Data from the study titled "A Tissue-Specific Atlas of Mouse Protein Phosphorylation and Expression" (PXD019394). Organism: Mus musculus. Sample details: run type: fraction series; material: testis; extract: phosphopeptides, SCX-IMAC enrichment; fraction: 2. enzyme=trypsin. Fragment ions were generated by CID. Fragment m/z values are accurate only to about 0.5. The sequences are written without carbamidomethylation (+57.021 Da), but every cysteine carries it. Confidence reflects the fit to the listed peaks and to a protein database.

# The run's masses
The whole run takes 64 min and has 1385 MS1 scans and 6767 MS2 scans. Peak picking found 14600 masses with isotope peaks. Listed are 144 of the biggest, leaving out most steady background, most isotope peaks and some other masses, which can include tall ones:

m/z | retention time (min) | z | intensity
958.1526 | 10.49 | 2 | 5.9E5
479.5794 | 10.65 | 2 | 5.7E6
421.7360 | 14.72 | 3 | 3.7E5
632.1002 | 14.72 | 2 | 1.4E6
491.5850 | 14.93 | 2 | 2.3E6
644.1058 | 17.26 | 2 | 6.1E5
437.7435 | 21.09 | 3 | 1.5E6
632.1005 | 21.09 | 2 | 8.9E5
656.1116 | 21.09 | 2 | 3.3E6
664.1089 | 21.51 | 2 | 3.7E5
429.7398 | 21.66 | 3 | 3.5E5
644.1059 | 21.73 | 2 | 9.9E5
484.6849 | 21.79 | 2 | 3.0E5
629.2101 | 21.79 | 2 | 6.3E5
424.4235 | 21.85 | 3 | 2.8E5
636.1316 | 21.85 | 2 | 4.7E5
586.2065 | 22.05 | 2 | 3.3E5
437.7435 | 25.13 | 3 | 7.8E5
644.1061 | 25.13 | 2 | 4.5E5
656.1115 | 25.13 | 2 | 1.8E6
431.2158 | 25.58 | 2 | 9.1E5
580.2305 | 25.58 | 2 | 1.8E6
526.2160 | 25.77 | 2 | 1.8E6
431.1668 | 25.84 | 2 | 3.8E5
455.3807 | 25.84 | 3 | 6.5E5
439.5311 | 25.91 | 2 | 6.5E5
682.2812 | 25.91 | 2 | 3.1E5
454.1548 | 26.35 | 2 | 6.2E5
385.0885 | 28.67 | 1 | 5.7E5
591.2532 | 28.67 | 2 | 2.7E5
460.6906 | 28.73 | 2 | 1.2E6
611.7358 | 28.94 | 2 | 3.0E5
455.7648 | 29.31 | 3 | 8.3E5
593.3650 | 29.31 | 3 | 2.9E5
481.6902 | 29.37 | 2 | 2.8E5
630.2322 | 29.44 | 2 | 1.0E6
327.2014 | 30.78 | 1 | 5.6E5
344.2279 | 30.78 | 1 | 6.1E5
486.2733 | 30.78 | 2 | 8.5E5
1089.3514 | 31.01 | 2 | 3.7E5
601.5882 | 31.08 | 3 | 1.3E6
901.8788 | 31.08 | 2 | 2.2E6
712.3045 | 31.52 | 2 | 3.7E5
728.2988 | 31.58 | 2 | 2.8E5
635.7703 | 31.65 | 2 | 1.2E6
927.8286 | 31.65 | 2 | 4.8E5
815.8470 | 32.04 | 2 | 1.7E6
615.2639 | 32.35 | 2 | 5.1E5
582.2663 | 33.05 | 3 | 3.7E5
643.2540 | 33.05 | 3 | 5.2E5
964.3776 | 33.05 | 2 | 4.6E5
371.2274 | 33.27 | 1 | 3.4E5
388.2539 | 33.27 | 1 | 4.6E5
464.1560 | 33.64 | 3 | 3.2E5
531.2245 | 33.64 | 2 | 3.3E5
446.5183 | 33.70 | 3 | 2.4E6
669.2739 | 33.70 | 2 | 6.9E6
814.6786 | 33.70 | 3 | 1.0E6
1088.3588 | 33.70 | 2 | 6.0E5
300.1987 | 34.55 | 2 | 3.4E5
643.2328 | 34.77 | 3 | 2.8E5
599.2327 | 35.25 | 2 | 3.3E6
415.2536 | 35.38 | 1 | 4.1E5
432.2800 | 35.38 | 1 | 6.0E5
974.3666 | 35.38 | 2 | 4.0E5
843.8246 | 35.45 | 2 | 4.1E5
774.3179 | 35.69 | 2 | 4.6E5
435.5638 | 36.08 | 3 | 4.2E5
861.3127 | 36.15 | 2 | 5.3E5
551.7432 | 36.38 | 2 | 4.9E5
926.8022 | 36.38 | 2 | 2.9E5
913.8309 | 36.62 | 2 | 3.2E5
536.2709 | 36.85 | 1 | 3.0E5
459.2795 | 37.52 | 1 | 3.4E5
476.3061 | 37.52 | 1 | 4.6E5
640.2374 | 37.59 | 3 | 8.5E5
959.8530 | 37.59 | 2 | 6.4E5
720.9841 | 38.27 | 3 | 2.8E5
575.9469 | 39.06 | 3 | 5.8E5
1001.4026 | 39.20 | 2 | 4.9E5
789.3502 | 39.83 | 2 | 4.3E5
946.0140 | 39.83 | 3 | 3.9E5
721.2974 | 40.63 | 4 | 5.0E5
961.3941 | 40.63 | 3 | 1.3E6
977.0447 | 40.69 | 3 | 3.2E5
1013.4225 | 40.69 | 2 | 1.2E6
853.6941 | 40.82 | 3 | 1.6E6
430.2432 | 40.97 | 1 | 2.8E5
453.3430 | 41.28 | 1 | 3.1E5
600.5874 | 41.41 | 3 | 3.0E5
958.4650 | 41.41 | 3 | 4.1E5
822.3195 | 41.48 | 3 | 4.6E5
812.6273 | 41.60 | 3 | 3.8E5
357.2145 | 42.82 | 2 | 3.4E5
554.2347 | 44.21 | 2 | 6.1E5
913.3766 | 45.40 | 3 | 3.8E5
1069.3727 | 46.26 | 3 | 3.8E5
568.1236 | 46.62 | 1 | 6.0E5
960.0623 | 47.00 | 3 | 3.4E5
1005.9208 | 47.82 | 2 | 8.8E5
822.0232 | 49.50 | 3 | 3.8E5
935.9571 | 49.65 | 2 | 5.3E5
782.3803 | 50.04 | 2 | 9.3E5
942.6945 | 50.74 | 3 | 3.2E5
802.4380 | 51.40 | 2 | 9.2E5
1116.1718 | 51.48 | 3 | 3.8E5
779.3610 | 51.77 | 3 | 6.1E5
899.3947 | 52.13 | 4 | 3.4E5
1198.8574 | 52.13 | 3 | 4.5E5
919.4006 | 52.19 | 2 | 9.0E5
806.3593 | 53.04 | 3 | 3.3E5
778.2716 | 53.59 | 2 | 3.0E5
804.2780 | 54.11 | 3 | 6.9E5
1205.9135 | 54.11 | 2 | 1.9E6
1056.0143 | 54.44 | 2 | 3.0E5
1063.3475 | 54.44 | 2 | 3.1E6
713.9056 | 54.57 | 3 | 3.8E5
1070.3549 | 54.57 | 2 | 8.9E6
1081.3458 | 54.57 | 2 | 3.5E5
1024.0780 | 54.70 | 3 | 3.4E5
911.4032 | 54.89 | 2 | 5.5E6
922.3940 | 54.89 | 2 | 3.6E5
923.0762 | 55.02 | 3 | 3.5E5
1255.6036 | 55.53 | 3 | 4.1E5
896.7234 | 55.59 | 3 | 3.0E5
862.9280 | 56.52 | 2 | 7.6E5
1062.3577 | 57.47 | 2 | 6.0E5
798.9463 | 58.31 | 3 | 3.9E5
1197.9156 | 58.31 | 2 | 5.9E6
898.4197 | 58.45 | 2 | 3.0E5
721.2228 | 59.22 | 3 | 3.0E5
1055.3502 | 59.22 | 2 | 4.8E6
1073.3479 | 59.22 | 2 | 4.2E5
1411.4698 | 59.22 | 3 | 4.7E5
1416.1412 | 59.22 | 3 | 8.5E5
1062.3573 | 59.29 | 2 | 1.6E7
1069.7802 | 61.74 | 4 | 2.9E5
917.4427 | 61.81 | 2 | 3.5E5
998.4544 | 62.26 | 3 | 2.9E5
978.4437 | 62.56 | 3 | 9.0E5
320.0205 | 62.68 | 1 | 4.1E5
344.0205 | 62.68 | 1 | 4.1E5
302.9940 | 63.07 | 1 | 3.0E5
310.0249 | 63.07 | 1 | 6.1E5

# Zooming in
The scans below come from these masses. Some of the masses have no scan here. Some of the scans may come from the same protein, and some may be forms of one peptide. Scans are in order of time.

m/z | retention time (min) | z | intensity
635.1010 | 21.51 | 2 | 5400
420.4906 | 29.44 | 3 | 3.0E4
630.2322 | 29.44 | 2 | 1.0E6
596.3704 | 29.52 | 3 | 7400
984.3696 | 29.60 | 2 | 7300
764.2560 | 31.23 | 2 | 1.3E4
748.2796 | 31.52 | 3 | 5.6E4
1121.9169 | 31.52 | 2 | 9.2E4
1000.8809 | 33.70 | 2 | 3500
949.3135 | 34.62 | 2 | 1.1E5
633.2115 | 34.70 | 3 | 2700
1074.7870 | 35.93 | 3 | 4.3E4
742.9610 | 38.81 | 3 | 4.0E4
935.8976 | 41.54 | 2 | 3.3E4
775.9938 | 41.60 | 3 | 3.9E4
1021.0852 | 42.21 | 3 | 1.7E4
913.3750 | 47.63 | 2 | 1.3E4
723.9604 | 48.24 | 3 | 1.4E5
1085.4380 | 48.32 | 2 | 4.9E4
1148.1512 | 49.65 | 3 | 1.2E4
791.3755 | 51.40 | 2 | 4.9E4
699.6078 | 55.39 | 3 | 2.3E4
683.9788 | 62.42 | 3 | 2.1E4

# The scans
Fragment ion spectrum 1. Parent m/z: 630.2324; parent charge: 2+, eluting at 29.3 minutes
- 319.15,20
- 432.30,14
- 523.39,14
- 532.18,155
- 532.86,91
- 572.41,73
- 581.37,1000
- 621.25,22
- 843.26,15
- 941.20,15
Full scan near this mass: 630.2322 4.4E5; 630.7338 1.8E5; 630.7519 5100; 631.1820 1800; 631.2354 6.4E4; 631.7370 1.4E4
Shortlist:
- S(+79.97)RS(+79.97)GS(+79.97)IIGSR [55%]
Source protein: Serine/arginine-rich splicing factor 7 (Srsf7, Q8BL97), if the peptide is right
Labelled peaks:
  319.15 y3
  432.30 y4
  581.37 parent-H3PO4^2
  621.25 parent-H2O^2
  843.26 b7-H3PO4
  941.20 b7

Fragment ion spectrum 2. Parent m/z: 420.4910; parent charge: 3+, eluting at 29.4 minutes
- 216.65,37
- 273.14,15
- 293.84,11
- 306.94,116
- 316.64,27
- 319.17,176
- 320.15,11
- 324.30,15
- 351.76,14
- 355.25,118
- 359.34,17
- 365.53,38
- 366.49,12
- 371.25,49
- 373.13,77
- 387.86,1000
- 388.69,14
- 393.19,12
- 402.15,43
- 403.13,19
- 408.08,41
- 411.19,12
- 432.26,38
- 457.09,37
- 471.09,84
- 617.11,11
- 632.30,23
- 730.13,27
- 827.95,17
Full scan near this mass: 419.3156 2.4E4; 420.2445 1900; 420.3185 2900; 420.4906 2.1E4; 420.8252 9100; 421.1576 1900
Shortlist: no confident match

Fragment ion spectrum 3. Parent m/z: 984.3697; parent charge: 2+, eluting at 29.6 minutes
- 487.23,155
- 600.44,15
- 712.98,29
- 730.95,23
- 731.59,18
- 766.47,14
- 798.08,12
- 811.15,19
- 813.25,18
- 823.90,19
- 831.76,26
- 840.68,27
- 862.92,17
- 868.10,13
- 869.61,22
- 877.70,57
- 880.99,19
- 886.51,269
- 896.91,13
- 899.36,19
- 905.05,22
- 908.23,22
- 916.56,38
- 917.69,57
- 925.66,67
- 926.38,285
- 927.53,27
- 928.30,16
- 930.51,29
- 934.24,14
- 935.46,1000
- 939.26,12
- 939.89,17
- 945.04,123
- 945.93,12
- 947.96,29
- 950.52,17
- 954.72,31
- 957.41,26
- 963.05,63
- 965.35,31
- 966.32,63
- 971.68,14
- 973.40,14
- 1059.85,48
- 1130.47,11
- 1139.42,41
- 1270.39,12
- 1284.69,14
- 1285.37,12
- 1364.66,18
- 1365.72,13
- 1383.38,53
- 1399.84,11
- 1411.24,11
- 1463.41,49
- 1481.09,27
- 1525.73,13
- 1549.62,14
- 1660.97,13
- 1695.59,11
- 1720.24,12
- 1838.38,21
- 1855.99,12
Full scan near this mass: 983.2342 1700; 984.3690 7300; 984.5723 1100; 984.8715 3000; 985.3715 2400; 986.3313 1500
Shortlist:
- GGGS(+79.97)CSGS(+79.97)VGGGGSGSLPSQR [35%]
- GGGSCS(+79.97)GS(+79.97)VGGGGSGSLPSQR [25%]
- GGGS(+79.97)CSGSVGGGGS(+79.97)GSLPSQR [10%]
- GGGSCS(+79.97)GSVGGGGS(+79.97)GSLPSQR [5%]
The site of the modification is ambiguous.
Source protein: Protein CASC3 (Casc3, Q8K3W3), if the peptide is right
Labelled peaks under the best match:
  487.23 y4
  811.15 b9-H3PO4
  935.46 parent-H3PO4^2
  966.32 b10
  1270.39 b16-H3PO4
  1284.69 y15-H3PO4
  1383.38 b17-H3PO4
  1463.41 b17-H2O
  1695.59 b20-H3PO4

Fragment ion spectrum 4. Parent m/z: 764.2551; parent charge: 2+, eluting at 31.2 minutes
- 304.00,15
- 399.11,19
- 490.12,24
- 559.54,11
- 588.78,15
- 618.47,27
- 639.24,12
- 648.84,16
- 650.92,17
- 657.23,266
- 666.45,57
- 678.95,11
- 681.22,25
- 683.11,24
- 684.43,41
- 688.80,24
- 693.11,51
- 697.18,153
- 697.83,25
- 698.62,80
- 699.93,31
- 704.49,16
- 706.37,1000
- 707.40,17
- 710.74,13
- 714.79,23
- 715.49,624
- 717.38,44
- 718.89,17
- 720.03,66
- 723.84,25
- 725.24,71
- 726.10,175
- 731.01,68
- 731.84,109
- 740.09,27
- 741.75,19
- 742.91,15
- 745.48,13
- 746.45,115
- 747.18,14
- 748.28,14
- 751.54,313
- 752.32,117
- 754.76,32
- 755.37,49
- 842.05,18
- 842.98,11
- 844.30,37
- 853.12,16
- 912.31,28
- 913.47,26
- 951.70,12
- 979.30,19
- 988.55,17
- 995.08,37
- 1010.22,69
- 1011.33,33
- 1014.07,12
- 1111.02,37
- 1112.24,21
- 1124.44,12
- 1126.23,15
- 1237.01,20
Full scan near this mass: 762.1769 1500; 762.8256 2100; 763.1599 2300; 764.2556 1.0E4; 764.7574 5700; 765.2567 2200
Shortlist:
- GTEETS(+79.97)WS(+79.97)GEER [80%]
- GT(+79.97)EETSWS(+79.97)GEER [10%]
- GTEET(+79.97)SWS(+79.97)GEER [5%]
The site of the modification is ambiguous.
Source protein: Splicing factor, arginine/serine-rich 19 (Scaf1, Q5U4C3)
Labelled peaks under the best match:
  657.23 y5
  715.49 parent-H3PO4^2
  755.37 parent-H2O^2
  912.31 y7-H3PO4
  1126.23 b10-H3PO4

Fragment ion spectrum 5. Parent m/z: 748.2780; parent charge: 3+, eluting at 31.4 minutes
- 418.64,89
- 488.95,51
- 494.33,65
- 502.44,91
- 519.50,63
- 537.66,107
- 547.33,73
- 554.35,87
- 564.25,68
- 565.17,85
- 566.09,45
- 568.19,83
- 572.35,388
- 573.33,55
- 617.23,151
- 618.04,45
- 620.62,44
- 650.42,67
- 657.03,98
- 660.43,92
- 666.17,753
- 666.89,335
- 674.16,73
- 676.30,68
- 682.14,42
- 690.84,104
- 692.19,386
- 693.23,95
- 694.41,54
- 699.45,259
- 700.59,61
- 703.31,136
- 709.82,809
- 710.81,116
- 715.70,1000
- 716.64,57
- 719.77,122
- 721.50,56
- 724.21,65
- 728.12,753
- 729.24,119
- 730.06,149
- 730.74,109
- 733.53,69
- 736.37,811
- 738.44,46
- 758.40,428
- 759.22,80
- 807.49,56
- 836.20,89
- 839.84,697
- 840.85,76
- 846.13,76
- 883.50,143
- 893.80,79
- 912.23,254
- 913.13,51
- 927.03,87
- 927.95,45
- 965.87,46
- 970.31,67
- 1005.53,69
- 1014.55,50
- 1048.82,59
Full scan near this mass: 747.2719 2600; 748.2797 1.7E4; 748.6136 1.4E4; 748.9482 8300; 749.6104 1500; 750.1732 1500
Shortlist:
- STDSSSYPSPCAS(+79.97)PS(+79.97)PPSSGK [95%]
Source protein: 3'-5' RNA helicase YTHDC2 (Ythdc2, B2RR83)
Labelled peaks:
  418.64 y8^2
  537.66 y10^2
  565.17 b6
  572.35 y6
  573.33 y6 isotope
  666.17 y12^2
  709.82 y13^2
  715.70 parent-H3PO4^3
  728.12 b7
  729.24 b7 isotope
  758.40 y14^2
  836.20 y8 or b15^2
  839.84 y15^2
  883.50 y16^2
  912.23 b9
  913.13 b9 isotope
  927.03 y17^2
  970.31 y18^2
  1048.82 b20^2

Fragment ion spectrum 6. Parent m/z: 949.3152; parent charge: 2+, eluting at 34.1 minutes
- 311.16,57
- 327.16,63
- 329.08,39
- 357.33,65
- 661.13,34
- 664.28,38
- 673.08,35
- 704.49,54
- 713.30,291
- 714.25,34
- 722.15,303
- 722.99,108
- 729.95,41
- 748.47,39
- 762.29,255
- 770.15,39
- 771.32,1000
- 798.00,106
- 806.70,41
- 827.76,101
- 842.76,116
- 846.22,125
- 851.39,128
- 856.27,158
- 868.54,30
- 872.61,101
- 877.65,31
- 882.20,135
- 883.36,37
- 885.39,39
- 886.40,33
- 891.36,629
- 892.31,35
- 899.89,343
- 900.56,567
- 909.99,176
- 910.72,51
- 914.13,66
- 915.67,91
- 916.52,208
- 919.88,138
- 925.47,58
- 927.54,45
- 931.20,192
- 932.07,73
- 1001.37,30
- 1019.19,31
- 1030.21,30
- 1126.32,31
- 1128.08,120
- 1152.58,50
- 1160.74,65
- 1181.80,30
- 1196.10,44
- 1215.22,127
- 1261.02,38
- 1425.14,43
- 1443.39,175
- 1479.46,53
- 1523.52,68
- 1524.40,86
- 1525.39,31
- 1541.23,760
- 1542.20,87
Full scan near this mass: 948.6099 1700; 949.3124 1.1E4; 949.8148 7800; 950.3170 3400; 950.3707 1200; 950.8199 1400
Shortlist:
- ADGIPNDSS(+79.97)DS(+79.97)EMEDR [90%]
- ADGIPNDS(+79.97)SDS(+79.97)EMEDR [5%]
The site of the modification is ambiguous.
Source protein: 3'-5' RNA helicase YTHDC2 (Ythdc2, B2RR83)
Labelled peaks under the best match:
  329.08 a4
  661.13 y5-H2O
  722.15 y12-H3PO4^2
  762.29 y12-H2O^2
  770.15 b8
  771.32 y12^2
  827.76 y13^2
  846.22 y6
  856.27 y14^2
  900.56 parent-H3PO4^2
  1030.21 y8-H3PO4
  1128.08 y8
  1215.22 y9
  1443.39 y12-H3PO4
  1479.46 b13
  1524.40 y12-NH3
  1525.39 y12-NH3 isotope
  1541.23 y12
  1542.20 y12 isotope

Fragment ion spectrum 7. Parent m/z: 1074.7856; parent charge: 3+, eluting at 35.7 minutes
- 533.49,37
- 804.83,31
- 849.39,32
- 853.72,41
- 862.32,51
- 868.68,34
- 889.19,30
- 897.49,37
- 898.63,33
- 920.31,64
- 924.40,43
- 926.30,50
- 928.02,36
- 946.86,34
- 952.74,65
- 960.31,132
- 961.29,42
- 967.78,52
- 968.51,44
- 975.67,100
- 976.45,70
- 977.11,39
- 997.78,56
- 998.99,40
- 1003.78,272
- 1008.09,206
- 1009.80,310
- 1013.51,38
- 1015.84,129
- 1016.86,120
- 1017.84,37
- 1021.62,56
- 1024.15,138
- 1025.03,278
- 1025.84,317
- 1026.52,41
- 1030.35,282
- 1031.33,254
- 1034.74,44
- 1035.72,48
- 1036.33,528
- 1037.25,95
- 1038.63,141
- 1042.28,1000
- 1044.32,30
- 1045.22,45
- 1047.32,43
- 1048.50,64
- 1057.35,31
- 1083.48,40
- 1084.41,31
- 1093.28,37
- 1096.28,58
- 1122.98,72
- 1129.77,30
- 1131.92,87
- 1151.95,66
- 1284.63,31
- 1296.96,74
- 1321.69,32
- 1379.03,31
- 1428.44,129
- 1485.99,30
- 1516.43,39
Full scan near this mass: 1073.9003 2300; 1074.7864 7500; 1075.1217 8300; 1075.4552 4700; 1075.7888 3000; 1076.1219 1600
Shortlist:
- TVS(+79.97)PST(+79.97)IRDGPSSAPAT(+79.97)PTKAPYS(+79.97)PTTSK [45%]
- TVS(+79.97)PS(+79.97)TIRDGPSSAPATPT(+79.97)KAPYS(+79.97)PTTSK [10%]
- TVS(+79.97)PSTIRDGPS(+79.97)SAPATPT(+79.97)KAPYS(+79.97)PTTSK [10%]
- TVS(+79.97)PSTIRDGPSS(+79.97)APATPT(+79.97)KAPYS(+79.97)PTTSK [10%]
The site of the modification is ambiguous.
Source protein: Deubiquitinating protein VCPIP1 (Vcpip1, Q8CDG3), if the peptide is right
Labelled peaks under the best match:
  533.49 y5
  862.32 y8-H3PO4
  960.31 y8
  961.29 y8 isotope
  1008.09 y27^3
  1013.51 y9-H2O
  1025.03 y19^2
  1042.28 parent-H3PO4^3
  1047.32 b20-H3PO4^2
  1131.92 b21^2 or b22-H3PO4^2
  1428.44 y26^2 or b13-NH3

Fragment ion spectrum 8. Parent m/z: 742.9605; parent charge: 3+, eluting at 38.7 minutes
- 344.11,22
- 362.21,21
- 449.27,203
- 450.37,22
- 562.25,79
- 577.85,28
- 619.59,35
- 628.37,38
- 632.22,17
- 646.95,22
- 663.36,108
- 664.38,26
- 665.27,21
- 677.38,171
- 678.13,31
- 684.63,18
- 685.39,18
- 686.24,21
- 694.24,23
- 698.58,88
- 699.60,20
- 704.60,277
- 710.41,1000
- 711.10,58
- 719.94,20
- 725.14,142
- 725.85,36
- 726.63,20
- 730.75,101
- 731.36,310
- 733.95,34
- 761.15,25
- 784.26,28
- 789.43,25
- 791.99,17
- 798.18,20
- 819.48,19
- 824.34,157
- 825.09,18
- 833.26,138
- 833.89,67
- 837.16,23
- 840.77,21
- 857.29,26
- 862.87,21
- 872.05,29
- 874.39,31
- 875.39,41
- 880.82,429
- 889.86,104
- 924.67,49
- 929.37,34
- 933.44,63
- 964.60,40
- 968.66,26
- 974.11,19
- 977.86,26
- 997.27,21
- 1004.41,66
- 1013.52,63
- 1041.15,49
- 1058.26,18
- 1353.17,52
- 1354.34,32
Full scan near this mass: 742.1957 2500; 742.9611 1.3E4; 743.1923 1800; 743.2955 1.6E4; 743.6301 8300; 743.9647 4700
Shortlist:
- NSADDEELT(+79.97)NDS(+79.97)LTLSQSK [80%]
- NSADDEELT(+79.97)NDSLT(+79.97)LSQSK [10%]
- NSADDEELTNDS(+79.97)LT(+79.97)LSQSK [5%]
The site of the modification is ambiguous.
Source protein: PHD finger protein 14 (Phf14, Q9D4H9)
Labelled peaks under the best match:
  344.11 y3-H2O
  362.21 y3
  449.27 y4
  450.37 y4 isotope
  562.25 y5
  628.37 y11-H3PO4^2
  632.22 b6
  663.36 y6
  664.38 y6 isotope
  677.38 y11^2 or b12-H3PO4^2
  710.41 parent-H3PO4^3
  725.14 y12-H2O^2 or y12-NH3^2
  761.15 b7
  784.26 b14-H3PO4^2
  824.34 b14-H2O^2
  833.26 b14^2
  840.77 b15-H3PO4^2
  857.29 b8-NH3
  862.87 y14^2
  874.39 b8
  880.82 b15-H2O^2
  889.86 b15^2
  933.44 b16^2
  964.60 y17-H3PO4^2
  977.86 y16^2
  1013.52 y17^2

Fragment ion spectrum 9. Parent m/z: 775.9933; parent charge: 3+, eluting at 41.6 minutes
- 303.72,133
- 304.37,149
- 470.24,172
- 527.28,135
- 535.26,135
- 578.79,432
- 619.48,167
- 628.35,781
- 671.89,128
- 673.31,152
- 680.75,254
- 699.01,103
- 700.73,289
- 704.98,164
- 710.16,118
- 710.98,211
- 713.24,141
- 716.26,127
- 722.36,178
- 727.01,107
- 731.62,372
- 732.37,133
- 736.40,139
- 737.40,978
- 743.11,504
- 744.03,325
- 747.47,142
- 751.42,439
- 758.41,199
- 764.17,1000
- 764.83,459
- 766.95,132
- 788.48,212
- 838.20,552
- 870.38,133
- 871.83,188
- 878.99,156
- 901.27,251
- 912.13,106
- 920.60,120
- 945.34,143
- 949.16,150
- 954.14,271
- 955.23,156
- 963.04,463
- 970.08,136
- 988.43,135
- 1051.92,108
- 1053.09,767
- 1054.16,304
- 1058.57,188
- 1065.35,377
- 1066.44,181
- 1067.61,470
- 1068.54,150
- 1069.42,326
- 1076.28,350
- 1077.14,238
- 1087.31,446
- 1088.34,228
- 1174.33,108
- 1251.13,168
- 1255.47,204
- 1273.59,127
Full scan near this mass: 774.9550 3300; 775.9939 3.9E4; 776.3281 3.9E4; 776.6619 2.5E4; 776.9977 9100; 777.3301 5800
Shortlist:
- QPTCTELASVSVSQSS(+79.97)S(+79.97)LER [65%]
- QPTCTELASVSVSQS(+79.97)SS(+79.97)LER [10%]
- QPTCTELASVSVSQS(+79.97)S(+79.97)SLER [5%]
The site of the modification is ambiguous.
Source protein: Acrosomal protein KIAA1210 (Kiaa1210, E9Q0C6), if the peptide is right
Labelled peaks under the best match:
  527.28 y8^2
  535.26 b10-H2O^2
  578.79 b11-H2O^2
  628.35 b12-H2O^2
  671.89 b13-H2O^2
  680.75 b13^2
  713.24 y12^2
  743.11 parent-H3PO4^3
  751.42 y5
  788.48 b15^2
  838.20 y6
  871.83 b16^2
  901.27 b8
  920.60 y16^2
  949.16 y7-NH3
  963.04 b18-H3PO4^2
  988.43 b9
  1053.09 y8
  1054.16 y8 isotope
  1067.61 b19-H2O^2
  1076.28 b19^2
  1087.31 b10
  1088.34 b10 isotope
  1174.33 b11
  1255.47 b12-H2O
  1273.59 b12

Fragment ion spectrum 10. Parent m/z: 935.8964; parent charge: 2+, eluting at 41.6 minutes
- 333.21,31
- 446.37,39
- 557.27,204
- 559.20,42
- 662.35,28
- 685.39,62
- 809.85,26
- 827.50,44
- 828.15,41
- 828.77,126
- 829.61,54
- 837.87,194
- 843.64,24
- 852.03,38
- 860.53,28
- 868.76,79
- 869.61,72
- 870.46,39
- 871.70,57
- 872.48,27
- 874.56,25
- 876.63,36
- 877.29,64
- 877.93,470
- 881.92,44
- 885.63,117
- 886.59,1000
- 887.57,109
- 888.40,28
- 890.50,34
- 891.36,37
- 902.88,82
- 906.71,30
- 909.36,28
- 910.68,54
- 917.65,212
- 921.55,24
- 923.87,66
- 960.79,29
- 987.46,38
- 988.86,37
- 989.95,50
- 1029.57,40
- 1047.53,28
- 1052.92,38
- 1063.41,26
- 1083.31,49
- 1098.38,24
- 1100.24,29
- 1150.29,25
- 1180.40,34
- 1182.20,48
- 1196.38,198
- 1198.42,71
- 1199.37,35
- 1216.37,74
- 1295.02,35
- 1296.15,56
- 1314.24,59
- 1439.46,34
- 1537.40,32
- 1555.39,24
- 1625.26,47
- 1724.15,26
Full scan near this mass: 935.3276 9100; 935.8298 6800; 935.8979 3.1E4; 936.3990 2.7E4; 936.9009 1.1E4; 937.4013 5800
Shortlist:
- FS(+79.97)SSSVS(+79.97)GSSLQPALEK [25%]
- FSS(+79.97)SSVS(+79.97)GSSLQPALEK [15%]
- FS(+79.97)SSSVSGS(+79.97)SLQPALEK [10%]
- FSSS(+79.97)SVS(+79.97)GSSLQPALEK [10%]
The site of the modification is ambiguous.
Source protein: Acrosomal protein KIAA1210 (Kiaa1210, E9Q0C6), if the peptide is right
Labelled peaks under the best match:
  557.27 y5
  685.39 y6
  885.63 y8
  886.59 parent-H3PO4^2
  1029.57 y10
  1196.38 y11
  1216.37 b12-H3PO4
  1314.24 b12

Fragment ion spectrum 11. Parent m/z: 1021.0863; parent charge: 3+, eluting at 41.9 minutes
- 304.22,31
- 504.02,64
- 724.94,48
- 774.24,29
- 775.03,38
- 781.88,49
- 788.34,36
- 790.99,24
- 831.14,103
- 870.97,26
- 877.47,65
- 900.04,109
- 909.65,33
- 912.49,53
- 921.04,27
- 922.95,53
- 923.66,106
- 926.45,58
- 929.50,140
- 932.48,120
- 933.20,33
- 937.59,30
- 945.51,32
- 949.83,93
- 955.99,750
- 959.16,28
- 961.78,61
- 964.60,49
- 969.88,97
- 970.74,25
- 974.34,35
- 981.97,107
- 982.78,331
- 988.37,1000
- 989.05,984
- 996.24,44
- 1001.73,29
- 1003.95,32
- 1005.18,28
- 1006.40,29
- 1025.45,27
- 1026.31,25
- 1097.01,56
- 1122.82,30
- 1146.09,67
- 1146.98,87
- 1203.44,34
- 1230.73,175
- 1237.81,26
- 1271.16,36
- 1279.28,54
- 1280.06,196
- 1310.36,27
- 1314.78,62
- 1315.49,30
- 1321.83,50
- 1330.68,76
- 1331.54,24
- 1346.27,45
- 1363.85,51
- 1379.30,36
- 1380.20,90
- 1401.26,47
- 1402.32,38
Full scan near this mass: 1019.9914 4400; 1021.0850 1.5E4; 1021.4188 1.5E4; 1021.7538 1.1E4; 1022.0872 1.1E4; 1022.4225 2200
Shortlist:
- APS(+79.97)PAPAVS(+79.97)PKREVLYDS(+79.97)EGLS(+79.97)ADER [90%]
Source protein: Splicing factor, arginine/serine-rich 19 (Scaf1, Q5U4C3)
Labelled peaks:
  304.22 y2
  724.94 b13^2
  781.88 b15-H3PO4^2
  831.14 b15^2
  912.49 b16^2
  921.04 b17-H3PO4^2
  932.48 y24-H3PO4^3
  949.83 y15^2
  955.99 y8
  969.88 b17^2
  988.37 parent-H3PO4^3
  1025.45 y9-H3PO4
  1097.01 y18-H3PO4^2
  1146.09 y18^2
  1230.73 y21-H3PO4^2 or y20^2
  1237.81 b22-H3PO4^2
  1330.68 b24-H3PO4^2
  1363.85 y23^2

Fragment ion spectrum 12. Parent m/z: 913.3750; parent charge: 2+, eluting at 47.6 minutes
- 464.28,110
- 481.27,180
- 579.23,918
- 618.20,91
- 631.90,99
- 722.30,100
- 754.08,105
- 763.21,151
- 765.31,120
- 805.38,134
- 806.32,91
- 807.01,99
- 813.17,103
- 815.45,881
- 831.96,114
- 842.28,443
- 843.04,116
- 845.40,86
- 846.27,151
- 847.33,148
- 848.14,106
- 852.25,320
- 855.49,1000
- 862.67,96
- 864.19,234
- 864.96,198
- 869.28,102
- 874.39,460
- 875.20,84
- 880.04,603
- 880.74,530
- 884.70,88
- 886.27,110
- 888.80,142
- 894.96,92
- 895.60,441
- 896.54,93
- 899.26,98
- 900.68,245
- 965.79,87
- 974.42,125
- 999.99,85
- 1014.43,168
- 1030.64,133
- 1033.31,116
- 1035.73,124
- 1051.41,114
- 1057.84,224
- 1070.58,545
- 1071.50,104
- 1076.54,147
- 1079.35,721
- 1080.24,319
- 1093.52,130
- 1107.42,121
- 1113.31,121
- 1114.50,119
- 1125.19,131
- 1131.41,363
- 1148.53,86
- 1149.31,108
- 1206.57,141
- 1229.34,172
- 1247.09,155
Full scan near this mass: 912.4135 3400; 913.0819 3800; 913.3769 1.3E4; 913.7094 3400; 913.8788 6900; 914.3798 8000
Shortlist:
- LATS(+79.97)S(+79.97)PEQSWPSTFK [60%]
- LAT(+79.97)SS(+79.97)PEQSWPSTFK [15%]
- LAT(+79.97)S(+79.97)SPEQSWPSTFK [10%]
The site of the modification is ambiguous.
Source protein: Protein PML (Pml, Q60953)
Labelled peaks under the best match:
  579.23 y5
  765.31 y6
  846.27 b7
  852.25 y7
  974.42 b8
  1149.31 b10-H3PO4
  1206.57 y10
  1229.34 b10-H2O

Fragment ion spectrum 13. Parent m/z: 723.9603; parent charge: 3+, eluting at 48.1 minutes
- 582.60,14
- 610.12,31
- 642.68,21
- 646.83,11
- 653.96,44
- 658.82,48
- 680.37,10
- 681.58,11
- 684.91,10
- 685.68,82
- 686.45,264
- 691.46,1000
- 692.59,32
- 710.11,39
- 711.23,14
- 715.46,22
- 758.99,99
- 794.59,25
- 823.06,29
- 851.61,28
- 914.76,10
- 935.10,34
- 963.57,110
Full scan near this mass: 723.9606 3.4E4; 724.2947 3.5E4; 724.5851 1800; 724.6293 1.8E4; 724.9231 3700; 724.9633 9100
Shortlist:
- (+42.01)-AMGS(+79.97)GGAGS(+79.97)EQEDTVLFRR [95%]
Source protein: Survival motor neuron protein (Smn1, P97801)
Labelled peaks:
  686.45 y18^3
  691.46 parent-H3PO4^3
  710.11 y12-H3PO4^2
  758.99 y12^2
  794.59 y13^2
  823.06 y14^2
  851.61 y15^2
  935.10 y16^2
  963.57 y17^2

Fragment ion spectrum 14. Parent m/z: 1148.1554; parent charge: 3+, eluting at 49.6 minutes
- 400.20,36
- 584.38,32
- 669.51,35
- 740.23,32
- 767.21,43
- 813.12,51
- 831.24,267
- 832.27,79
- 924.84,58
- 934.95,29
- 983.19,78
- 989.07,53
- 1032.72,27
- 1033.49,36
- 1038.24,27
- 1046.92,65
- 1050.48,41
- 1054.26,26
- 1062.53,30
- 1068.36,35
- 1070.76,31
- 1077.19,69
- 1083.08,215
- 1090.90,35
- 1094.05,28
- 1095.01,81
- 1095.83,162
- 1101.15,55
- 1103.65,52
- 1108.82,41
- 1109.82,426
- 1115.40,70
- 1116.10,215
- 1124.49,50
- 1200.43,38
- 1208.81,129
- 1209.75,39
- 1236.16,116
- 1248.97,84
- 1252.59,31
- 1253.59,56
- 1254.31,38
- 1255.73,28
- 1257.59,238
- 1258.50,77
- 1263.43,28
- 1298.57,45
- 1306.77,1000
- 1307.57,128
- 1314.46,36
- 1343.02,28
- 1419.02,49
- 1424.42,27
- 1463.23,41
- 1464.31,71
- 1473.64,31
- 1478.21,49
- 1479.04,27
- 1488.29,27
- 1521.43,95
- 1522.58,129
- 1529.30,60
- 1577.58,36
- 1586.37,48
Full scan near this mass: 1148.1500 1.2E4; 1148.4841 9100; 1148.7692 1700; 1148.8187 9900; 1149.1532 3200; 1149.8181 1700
Shortlist: unassigned

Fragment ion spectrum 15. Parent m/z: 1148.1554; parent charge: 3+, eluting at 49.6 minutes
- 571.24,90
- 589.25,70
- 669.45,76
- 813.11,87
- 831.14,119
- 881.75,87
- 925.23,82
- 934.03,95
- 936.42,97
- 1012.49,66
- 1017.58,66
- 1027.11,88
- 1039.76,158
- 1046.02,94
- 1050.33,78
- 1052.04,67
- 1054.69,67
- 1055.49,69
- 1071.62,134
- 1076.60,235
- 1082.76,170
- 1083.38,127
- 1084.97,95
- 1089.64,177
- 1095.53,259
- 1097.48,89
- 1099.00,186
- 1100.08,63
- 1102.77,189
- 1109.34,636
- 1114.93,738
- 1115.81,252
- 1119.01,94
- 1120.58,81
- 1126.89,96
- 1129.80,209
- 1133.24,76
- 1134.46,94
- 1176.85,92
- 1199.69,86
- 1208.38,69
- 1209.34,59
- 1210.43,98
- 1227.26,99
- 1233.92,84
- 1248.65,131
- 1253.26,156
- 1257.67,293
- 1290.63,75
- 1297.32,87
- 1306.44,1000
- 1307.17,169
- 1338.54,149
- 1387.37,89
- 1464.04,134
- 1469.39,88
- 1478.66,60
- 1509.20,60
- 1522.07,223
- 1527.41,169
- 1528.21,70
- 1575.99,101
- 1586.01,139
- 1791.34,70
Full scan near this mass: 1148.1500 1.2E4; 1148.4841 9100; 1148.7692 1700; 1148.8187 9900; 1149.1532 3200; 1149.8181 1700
Shortlist:
- SADEADELPPDLPKPPS(+79.97)PTSS(+79.97)S(+79.97)EDAGLVQPR [35%]
- SADEADELPPDLPKPPS(+79.97)PT(+79.97)S(+79.97)SSEDAGLVQPR [25%]
- SADEADELPPDLPKPPS(+79.97)PTS(+79.97)SS(+79.97)EDAGLVQPR [5%]
The site of the modification is ambiguous.
Source protein: Bromo adjacent homology domain-containing 1 protein (Bahd1, Q497V6), if the peptide is right
Labelled peaks under the best match:
  589.25 b6
  669.45 y6
  813.11 b8-H2O
  831.14 b8
  934.03 y17-H3PO4^2 or y16^2
  1095.53 y19^2 or y29^3
  1097.48 b21-H3PO4^2
  1102.77 y20-H3PO4^2
  1133.24 y10-H2O
  1253.26 b12
  1257.67 y23-H3PO4^2 or y22^2
  1306.44 y23^2
  1338.54 b25-H3PO4^2
  1387.37 b25^2 or y12-H2O
  1478.66 b14
  1522.07 b28^2
  1586.01 b29^2 or b30-H3PO4^2

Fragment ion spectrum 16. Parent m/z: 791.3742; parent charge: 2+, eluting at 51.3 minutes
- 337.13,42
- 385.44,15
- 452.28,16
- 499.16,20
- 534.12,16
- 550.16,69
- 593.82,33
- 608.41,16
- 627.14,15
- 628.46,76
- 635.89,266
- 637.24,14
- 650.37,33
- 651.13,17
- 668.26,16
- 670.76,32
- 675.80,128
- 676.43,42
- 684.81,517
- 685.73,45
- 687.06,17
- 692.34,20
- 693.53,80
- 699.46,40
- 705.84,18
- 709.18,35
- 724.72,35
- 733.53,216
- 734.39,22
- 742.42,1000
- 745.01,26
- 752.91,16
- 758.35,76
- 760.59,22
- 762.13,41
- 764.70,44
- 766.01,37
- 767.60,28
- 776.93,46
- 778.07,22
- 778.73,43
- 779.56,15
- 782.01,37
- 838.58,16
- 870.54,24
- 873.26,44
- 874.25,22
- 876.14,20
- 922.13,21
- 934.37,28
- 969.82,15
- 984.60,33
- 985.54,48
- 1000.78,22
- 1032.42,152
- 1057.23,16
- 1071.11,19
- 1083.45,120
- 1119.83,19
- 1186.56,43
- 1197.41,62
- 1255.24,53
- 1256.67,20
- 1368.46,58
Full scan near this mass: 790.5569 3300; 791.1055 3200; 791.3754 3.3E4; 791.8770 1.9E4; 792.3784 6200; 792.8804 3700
Shortlist:
- ALLSNPIS(+79.97)RPGS(+79.97)LP [99%]
Source protein: UBX domain-containing protein 11 (Ubxn11, Q9D572)
Labelled peaks:
  452.28 y5-H3PO4
  550.16 y5
  650.37 y12-H3PO4^2
  684.81 b13-H3PO4^2
  742.42 parent-H3PO4^2
  873.26 y7
  874.25 y7 isotope
  934.37 b9-H3PO4
  985.54 y9-H3PO4
  1032.42 b9
  1083.45 y9
  1197.41 y10

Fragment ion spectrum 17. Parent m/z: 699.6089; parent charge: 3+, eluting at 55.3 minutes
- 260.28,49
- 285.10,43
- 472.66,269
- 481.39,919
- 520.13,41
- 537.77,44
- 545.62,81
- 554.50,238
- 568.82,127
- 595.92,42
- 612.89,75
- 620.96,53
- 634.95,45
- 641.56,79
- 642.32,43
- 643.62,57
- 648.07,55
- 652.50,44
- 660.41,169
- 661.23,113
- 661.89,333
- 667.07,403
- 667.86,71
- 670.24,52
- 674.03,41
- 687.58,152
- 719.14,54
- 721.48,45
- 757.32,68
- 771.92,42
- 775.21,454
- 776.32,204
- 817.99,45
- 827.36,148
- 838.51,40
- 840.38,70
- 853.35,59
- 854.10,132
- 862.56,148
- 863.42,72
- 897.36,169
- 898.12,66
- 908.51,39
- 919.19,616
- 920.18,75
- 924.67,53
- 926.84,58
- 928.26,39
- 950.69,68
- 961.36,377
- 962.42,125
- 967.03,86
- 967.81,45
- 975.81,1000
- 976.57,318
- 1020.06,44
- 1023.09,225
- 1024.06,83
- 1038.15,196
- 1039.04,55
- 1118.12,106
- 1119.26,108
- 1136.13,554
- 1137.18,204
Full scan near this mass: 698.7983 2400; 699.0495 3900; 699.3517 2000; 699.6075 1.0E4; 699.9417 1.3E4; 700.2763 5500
Shortlist:
- GTGQS(+79.97)DDS(+79.97)DIWDDTALIK [55%]
- GT(+79.97)GQSDDS(+79.97)DIWDDTALIK [20%]
- GT(+79.97)GQS(+79.97)DDSDIWDDTALIK [20%]
The site of the modification is ambiguous.
Source protein: Survival motor neuron protein (Smn1, P97801)
Labelled peaks under the best match:
  481.39 y8^2
  537.77 y9^2
  568.82 b10^2
  660.41 y6
  661.89 b11^2
  667.07 parent-H3PO4^3
  687.58 y12-H3PO4^2
  719.14 b12^2
  757.32 y7-H2O
  775.21 y7
  776.32 y7 isotope
  827.36 b14^2
  862.56 b15^2
  919.19 b16^2
  926.84 b17-H3PO4^2
  961.36 y8
  962.42 y8 isotope
  967.03 b17-H2O^2
  975.81 b17^2
  1023.09 b9
  1024.06 b9 isotope
  1038.15 b10-H3PO4
  1039.04 b10-H3PO4 isotope
  1118.12 b10-H2O
  1136.13 b10
  1137.18 b10 isotope

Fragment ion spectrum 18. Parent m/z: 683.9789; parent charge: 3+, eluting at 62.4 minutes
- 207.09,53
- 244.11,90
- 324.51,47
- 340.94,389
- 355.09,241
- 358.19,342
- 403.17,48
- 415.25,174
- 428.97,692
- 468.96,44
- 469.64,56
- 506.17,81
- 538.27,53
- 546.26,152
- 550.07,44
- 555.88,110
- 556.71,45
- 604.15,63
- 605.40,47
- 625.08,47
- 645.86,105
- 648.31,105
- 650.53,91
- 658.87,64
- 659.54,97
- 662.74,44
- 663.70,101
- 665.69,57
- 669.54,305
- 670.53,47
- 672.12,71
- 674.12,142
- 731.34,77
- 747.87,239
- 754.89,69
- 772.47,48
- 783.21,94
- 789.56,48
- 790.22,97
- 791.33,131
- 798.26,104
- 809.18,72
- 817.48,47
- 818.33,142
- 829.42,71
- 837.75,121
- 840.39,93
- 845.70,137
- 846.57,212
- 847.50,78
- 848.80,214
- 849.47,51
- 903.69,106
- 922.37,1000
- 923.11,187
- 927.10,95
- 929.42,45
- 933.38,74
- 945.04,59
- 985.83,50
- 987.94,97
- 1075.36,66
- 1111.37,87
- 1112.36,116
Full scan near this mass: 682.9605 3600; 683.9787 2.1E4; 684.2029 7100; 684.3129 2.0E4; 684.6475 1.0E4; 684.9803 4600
Shortlist:
- (+43.01)-YFDSFGDLSSASAIMGNPK [80%]
Source protein: Hemoglobin subunit beta-2 (Hbb-b2, P02089) (or a close relative), if the peptide is right
Labelled peaks:
  207.09 b1
  244.11 y2
  358.19 y3
  415.25 y4
  546.26 y5
  645.86 y13^2
  747.87 y15^2
  791.33 y16^2
  817.48 y8
  818.33 b15^2
  837.75 b16-H2O^2
  848.80 y17^2
  922.37 y18^2
  1075.36 b9

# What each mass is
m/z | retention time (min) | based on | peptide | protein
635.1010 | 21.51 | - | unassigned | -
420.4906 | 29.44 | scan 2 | unassigned | -
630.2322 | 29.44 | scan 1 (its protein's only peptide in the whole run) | S(+79.97)RS(+79.97)GS(+79.97)IIGSR (uncertain) | Srsf7, if the peptide is right (rests on one peptide)
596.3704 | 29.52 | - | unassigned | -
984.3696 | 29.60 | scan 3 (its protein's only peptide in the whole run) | GGGS(+79.97)CSGS(+79.97)VGGGGSGSLPSQR (only a guess) | Casc3, if the peptide is right (rests on one peptide)
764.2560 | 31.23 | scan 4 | GTEETS(+79.97)WS(+79.97)GEER (site uncertain) | Scaf1
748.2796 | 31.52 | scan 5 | STDSSSYPSPCAS(+79.97)PS(+79.97)PPSSGK | Ythdc2
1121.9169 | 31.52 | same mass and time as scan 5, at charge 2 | STDSSSYPSPCAS(+79.97)PS(+79.97)PPSSGK | Ythdc2
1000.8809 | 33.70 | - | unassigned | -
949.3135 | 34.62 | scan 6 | ADGIPNDSS(+79.97)DS(+79.97)EMEDR (site uncertain) | Ythdc2
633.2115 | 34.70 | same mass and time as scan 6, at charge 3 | ADGIPNDSS(+79.97)DS(+79.97)EMEDR (site uncertain) | Ythdc2
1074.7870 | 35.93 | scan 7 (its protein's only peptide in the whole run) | TVS(+79.97)PST(+79.97)IRDGPSSAPAT(+79.97)PTKAPYS(+79.97)PTTSK (only a guess) | Vcpip1, if the peptide is right (rests on one peptide)
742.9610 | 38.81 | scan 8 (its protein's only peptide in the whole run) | NSADDEELT(+79.97)NDS(+79.97)LTLSQSK (site uncertain) | Phf14 (rests on one peptide)
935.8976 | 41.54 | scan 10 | FS(+79.97)SSSVS(+79.97)GSSLQPALEK (only a guess) | Kiaa1210, if the peptide is right
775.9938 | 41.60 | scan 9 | QPTCTELASVSVSQSS(+79.97)S(+79.97)LER (uncertain) | Kiaa1210, if the peptide is right
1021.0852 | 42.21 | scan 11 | APS(+79.97)PAPAVS(+79.97)PKREVLYDS(+79.97)EGLS(+79.97)ADER | Scaf1
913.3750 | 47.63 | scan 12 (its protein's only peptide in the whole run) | LATS(+79.97)S(+79.97)PEQSWPSTFK (site uncertain) | Pml (rests on one peptide)
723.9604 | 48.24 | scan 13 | (+42.01)-AMGS(+79.97)GGAGS(+79.97)EQEDTVLFRR | Smn1
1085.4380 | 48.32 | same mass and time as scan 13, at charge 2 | (+42.01)-AMGS(+79.97)GGAGS(+79.97)EQEDTVLFRR | Smn1
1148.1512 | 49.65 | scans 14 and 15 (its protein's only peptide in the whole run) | SADEADELPPDLPKPPS(+79.97)PTSS(+79.97)S(+79.97)EDAGLVQPR (only a guess) | Bahd1, if the peptide is right (rests on one peptide)
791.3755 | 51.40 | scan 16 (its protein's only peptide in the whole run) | ALLSNPIS(+79.97)RPGS(+79.97)LP | Ubxn11 (rests on one peptide)
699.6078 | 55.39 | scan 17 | GTGQS(+79.97)DDS(+79.97)DIWDDTALIK (site uncertain) | Smn1
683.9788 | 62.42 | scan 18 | (+43.01)-YFDSFGDLSSASAIMGNPK (uncertain) | Hbb-b2 (or a close relative), if the peptide is right

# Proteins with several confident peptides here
- Scans 4 and 11: 2 peptides of Splicing factor, arginine/serine-rich 19 (Scaf1, Q5U4C3). These scans cover residues 674-699 and 905-916 of its 1256 residues.
- Scans 5 and 6: 2 peptides of 3'-5' RNA helicase YTHDC2 (Ythdc2, B2RR83). These scans cover residues 1097-1112 and 1270-1290 of its 1445 residues.
- Scans 13 and 17: 2 peptides of Survival motor neuron protein (Smn1, P97801). These scans cover residues 2-38 of its 288 residues.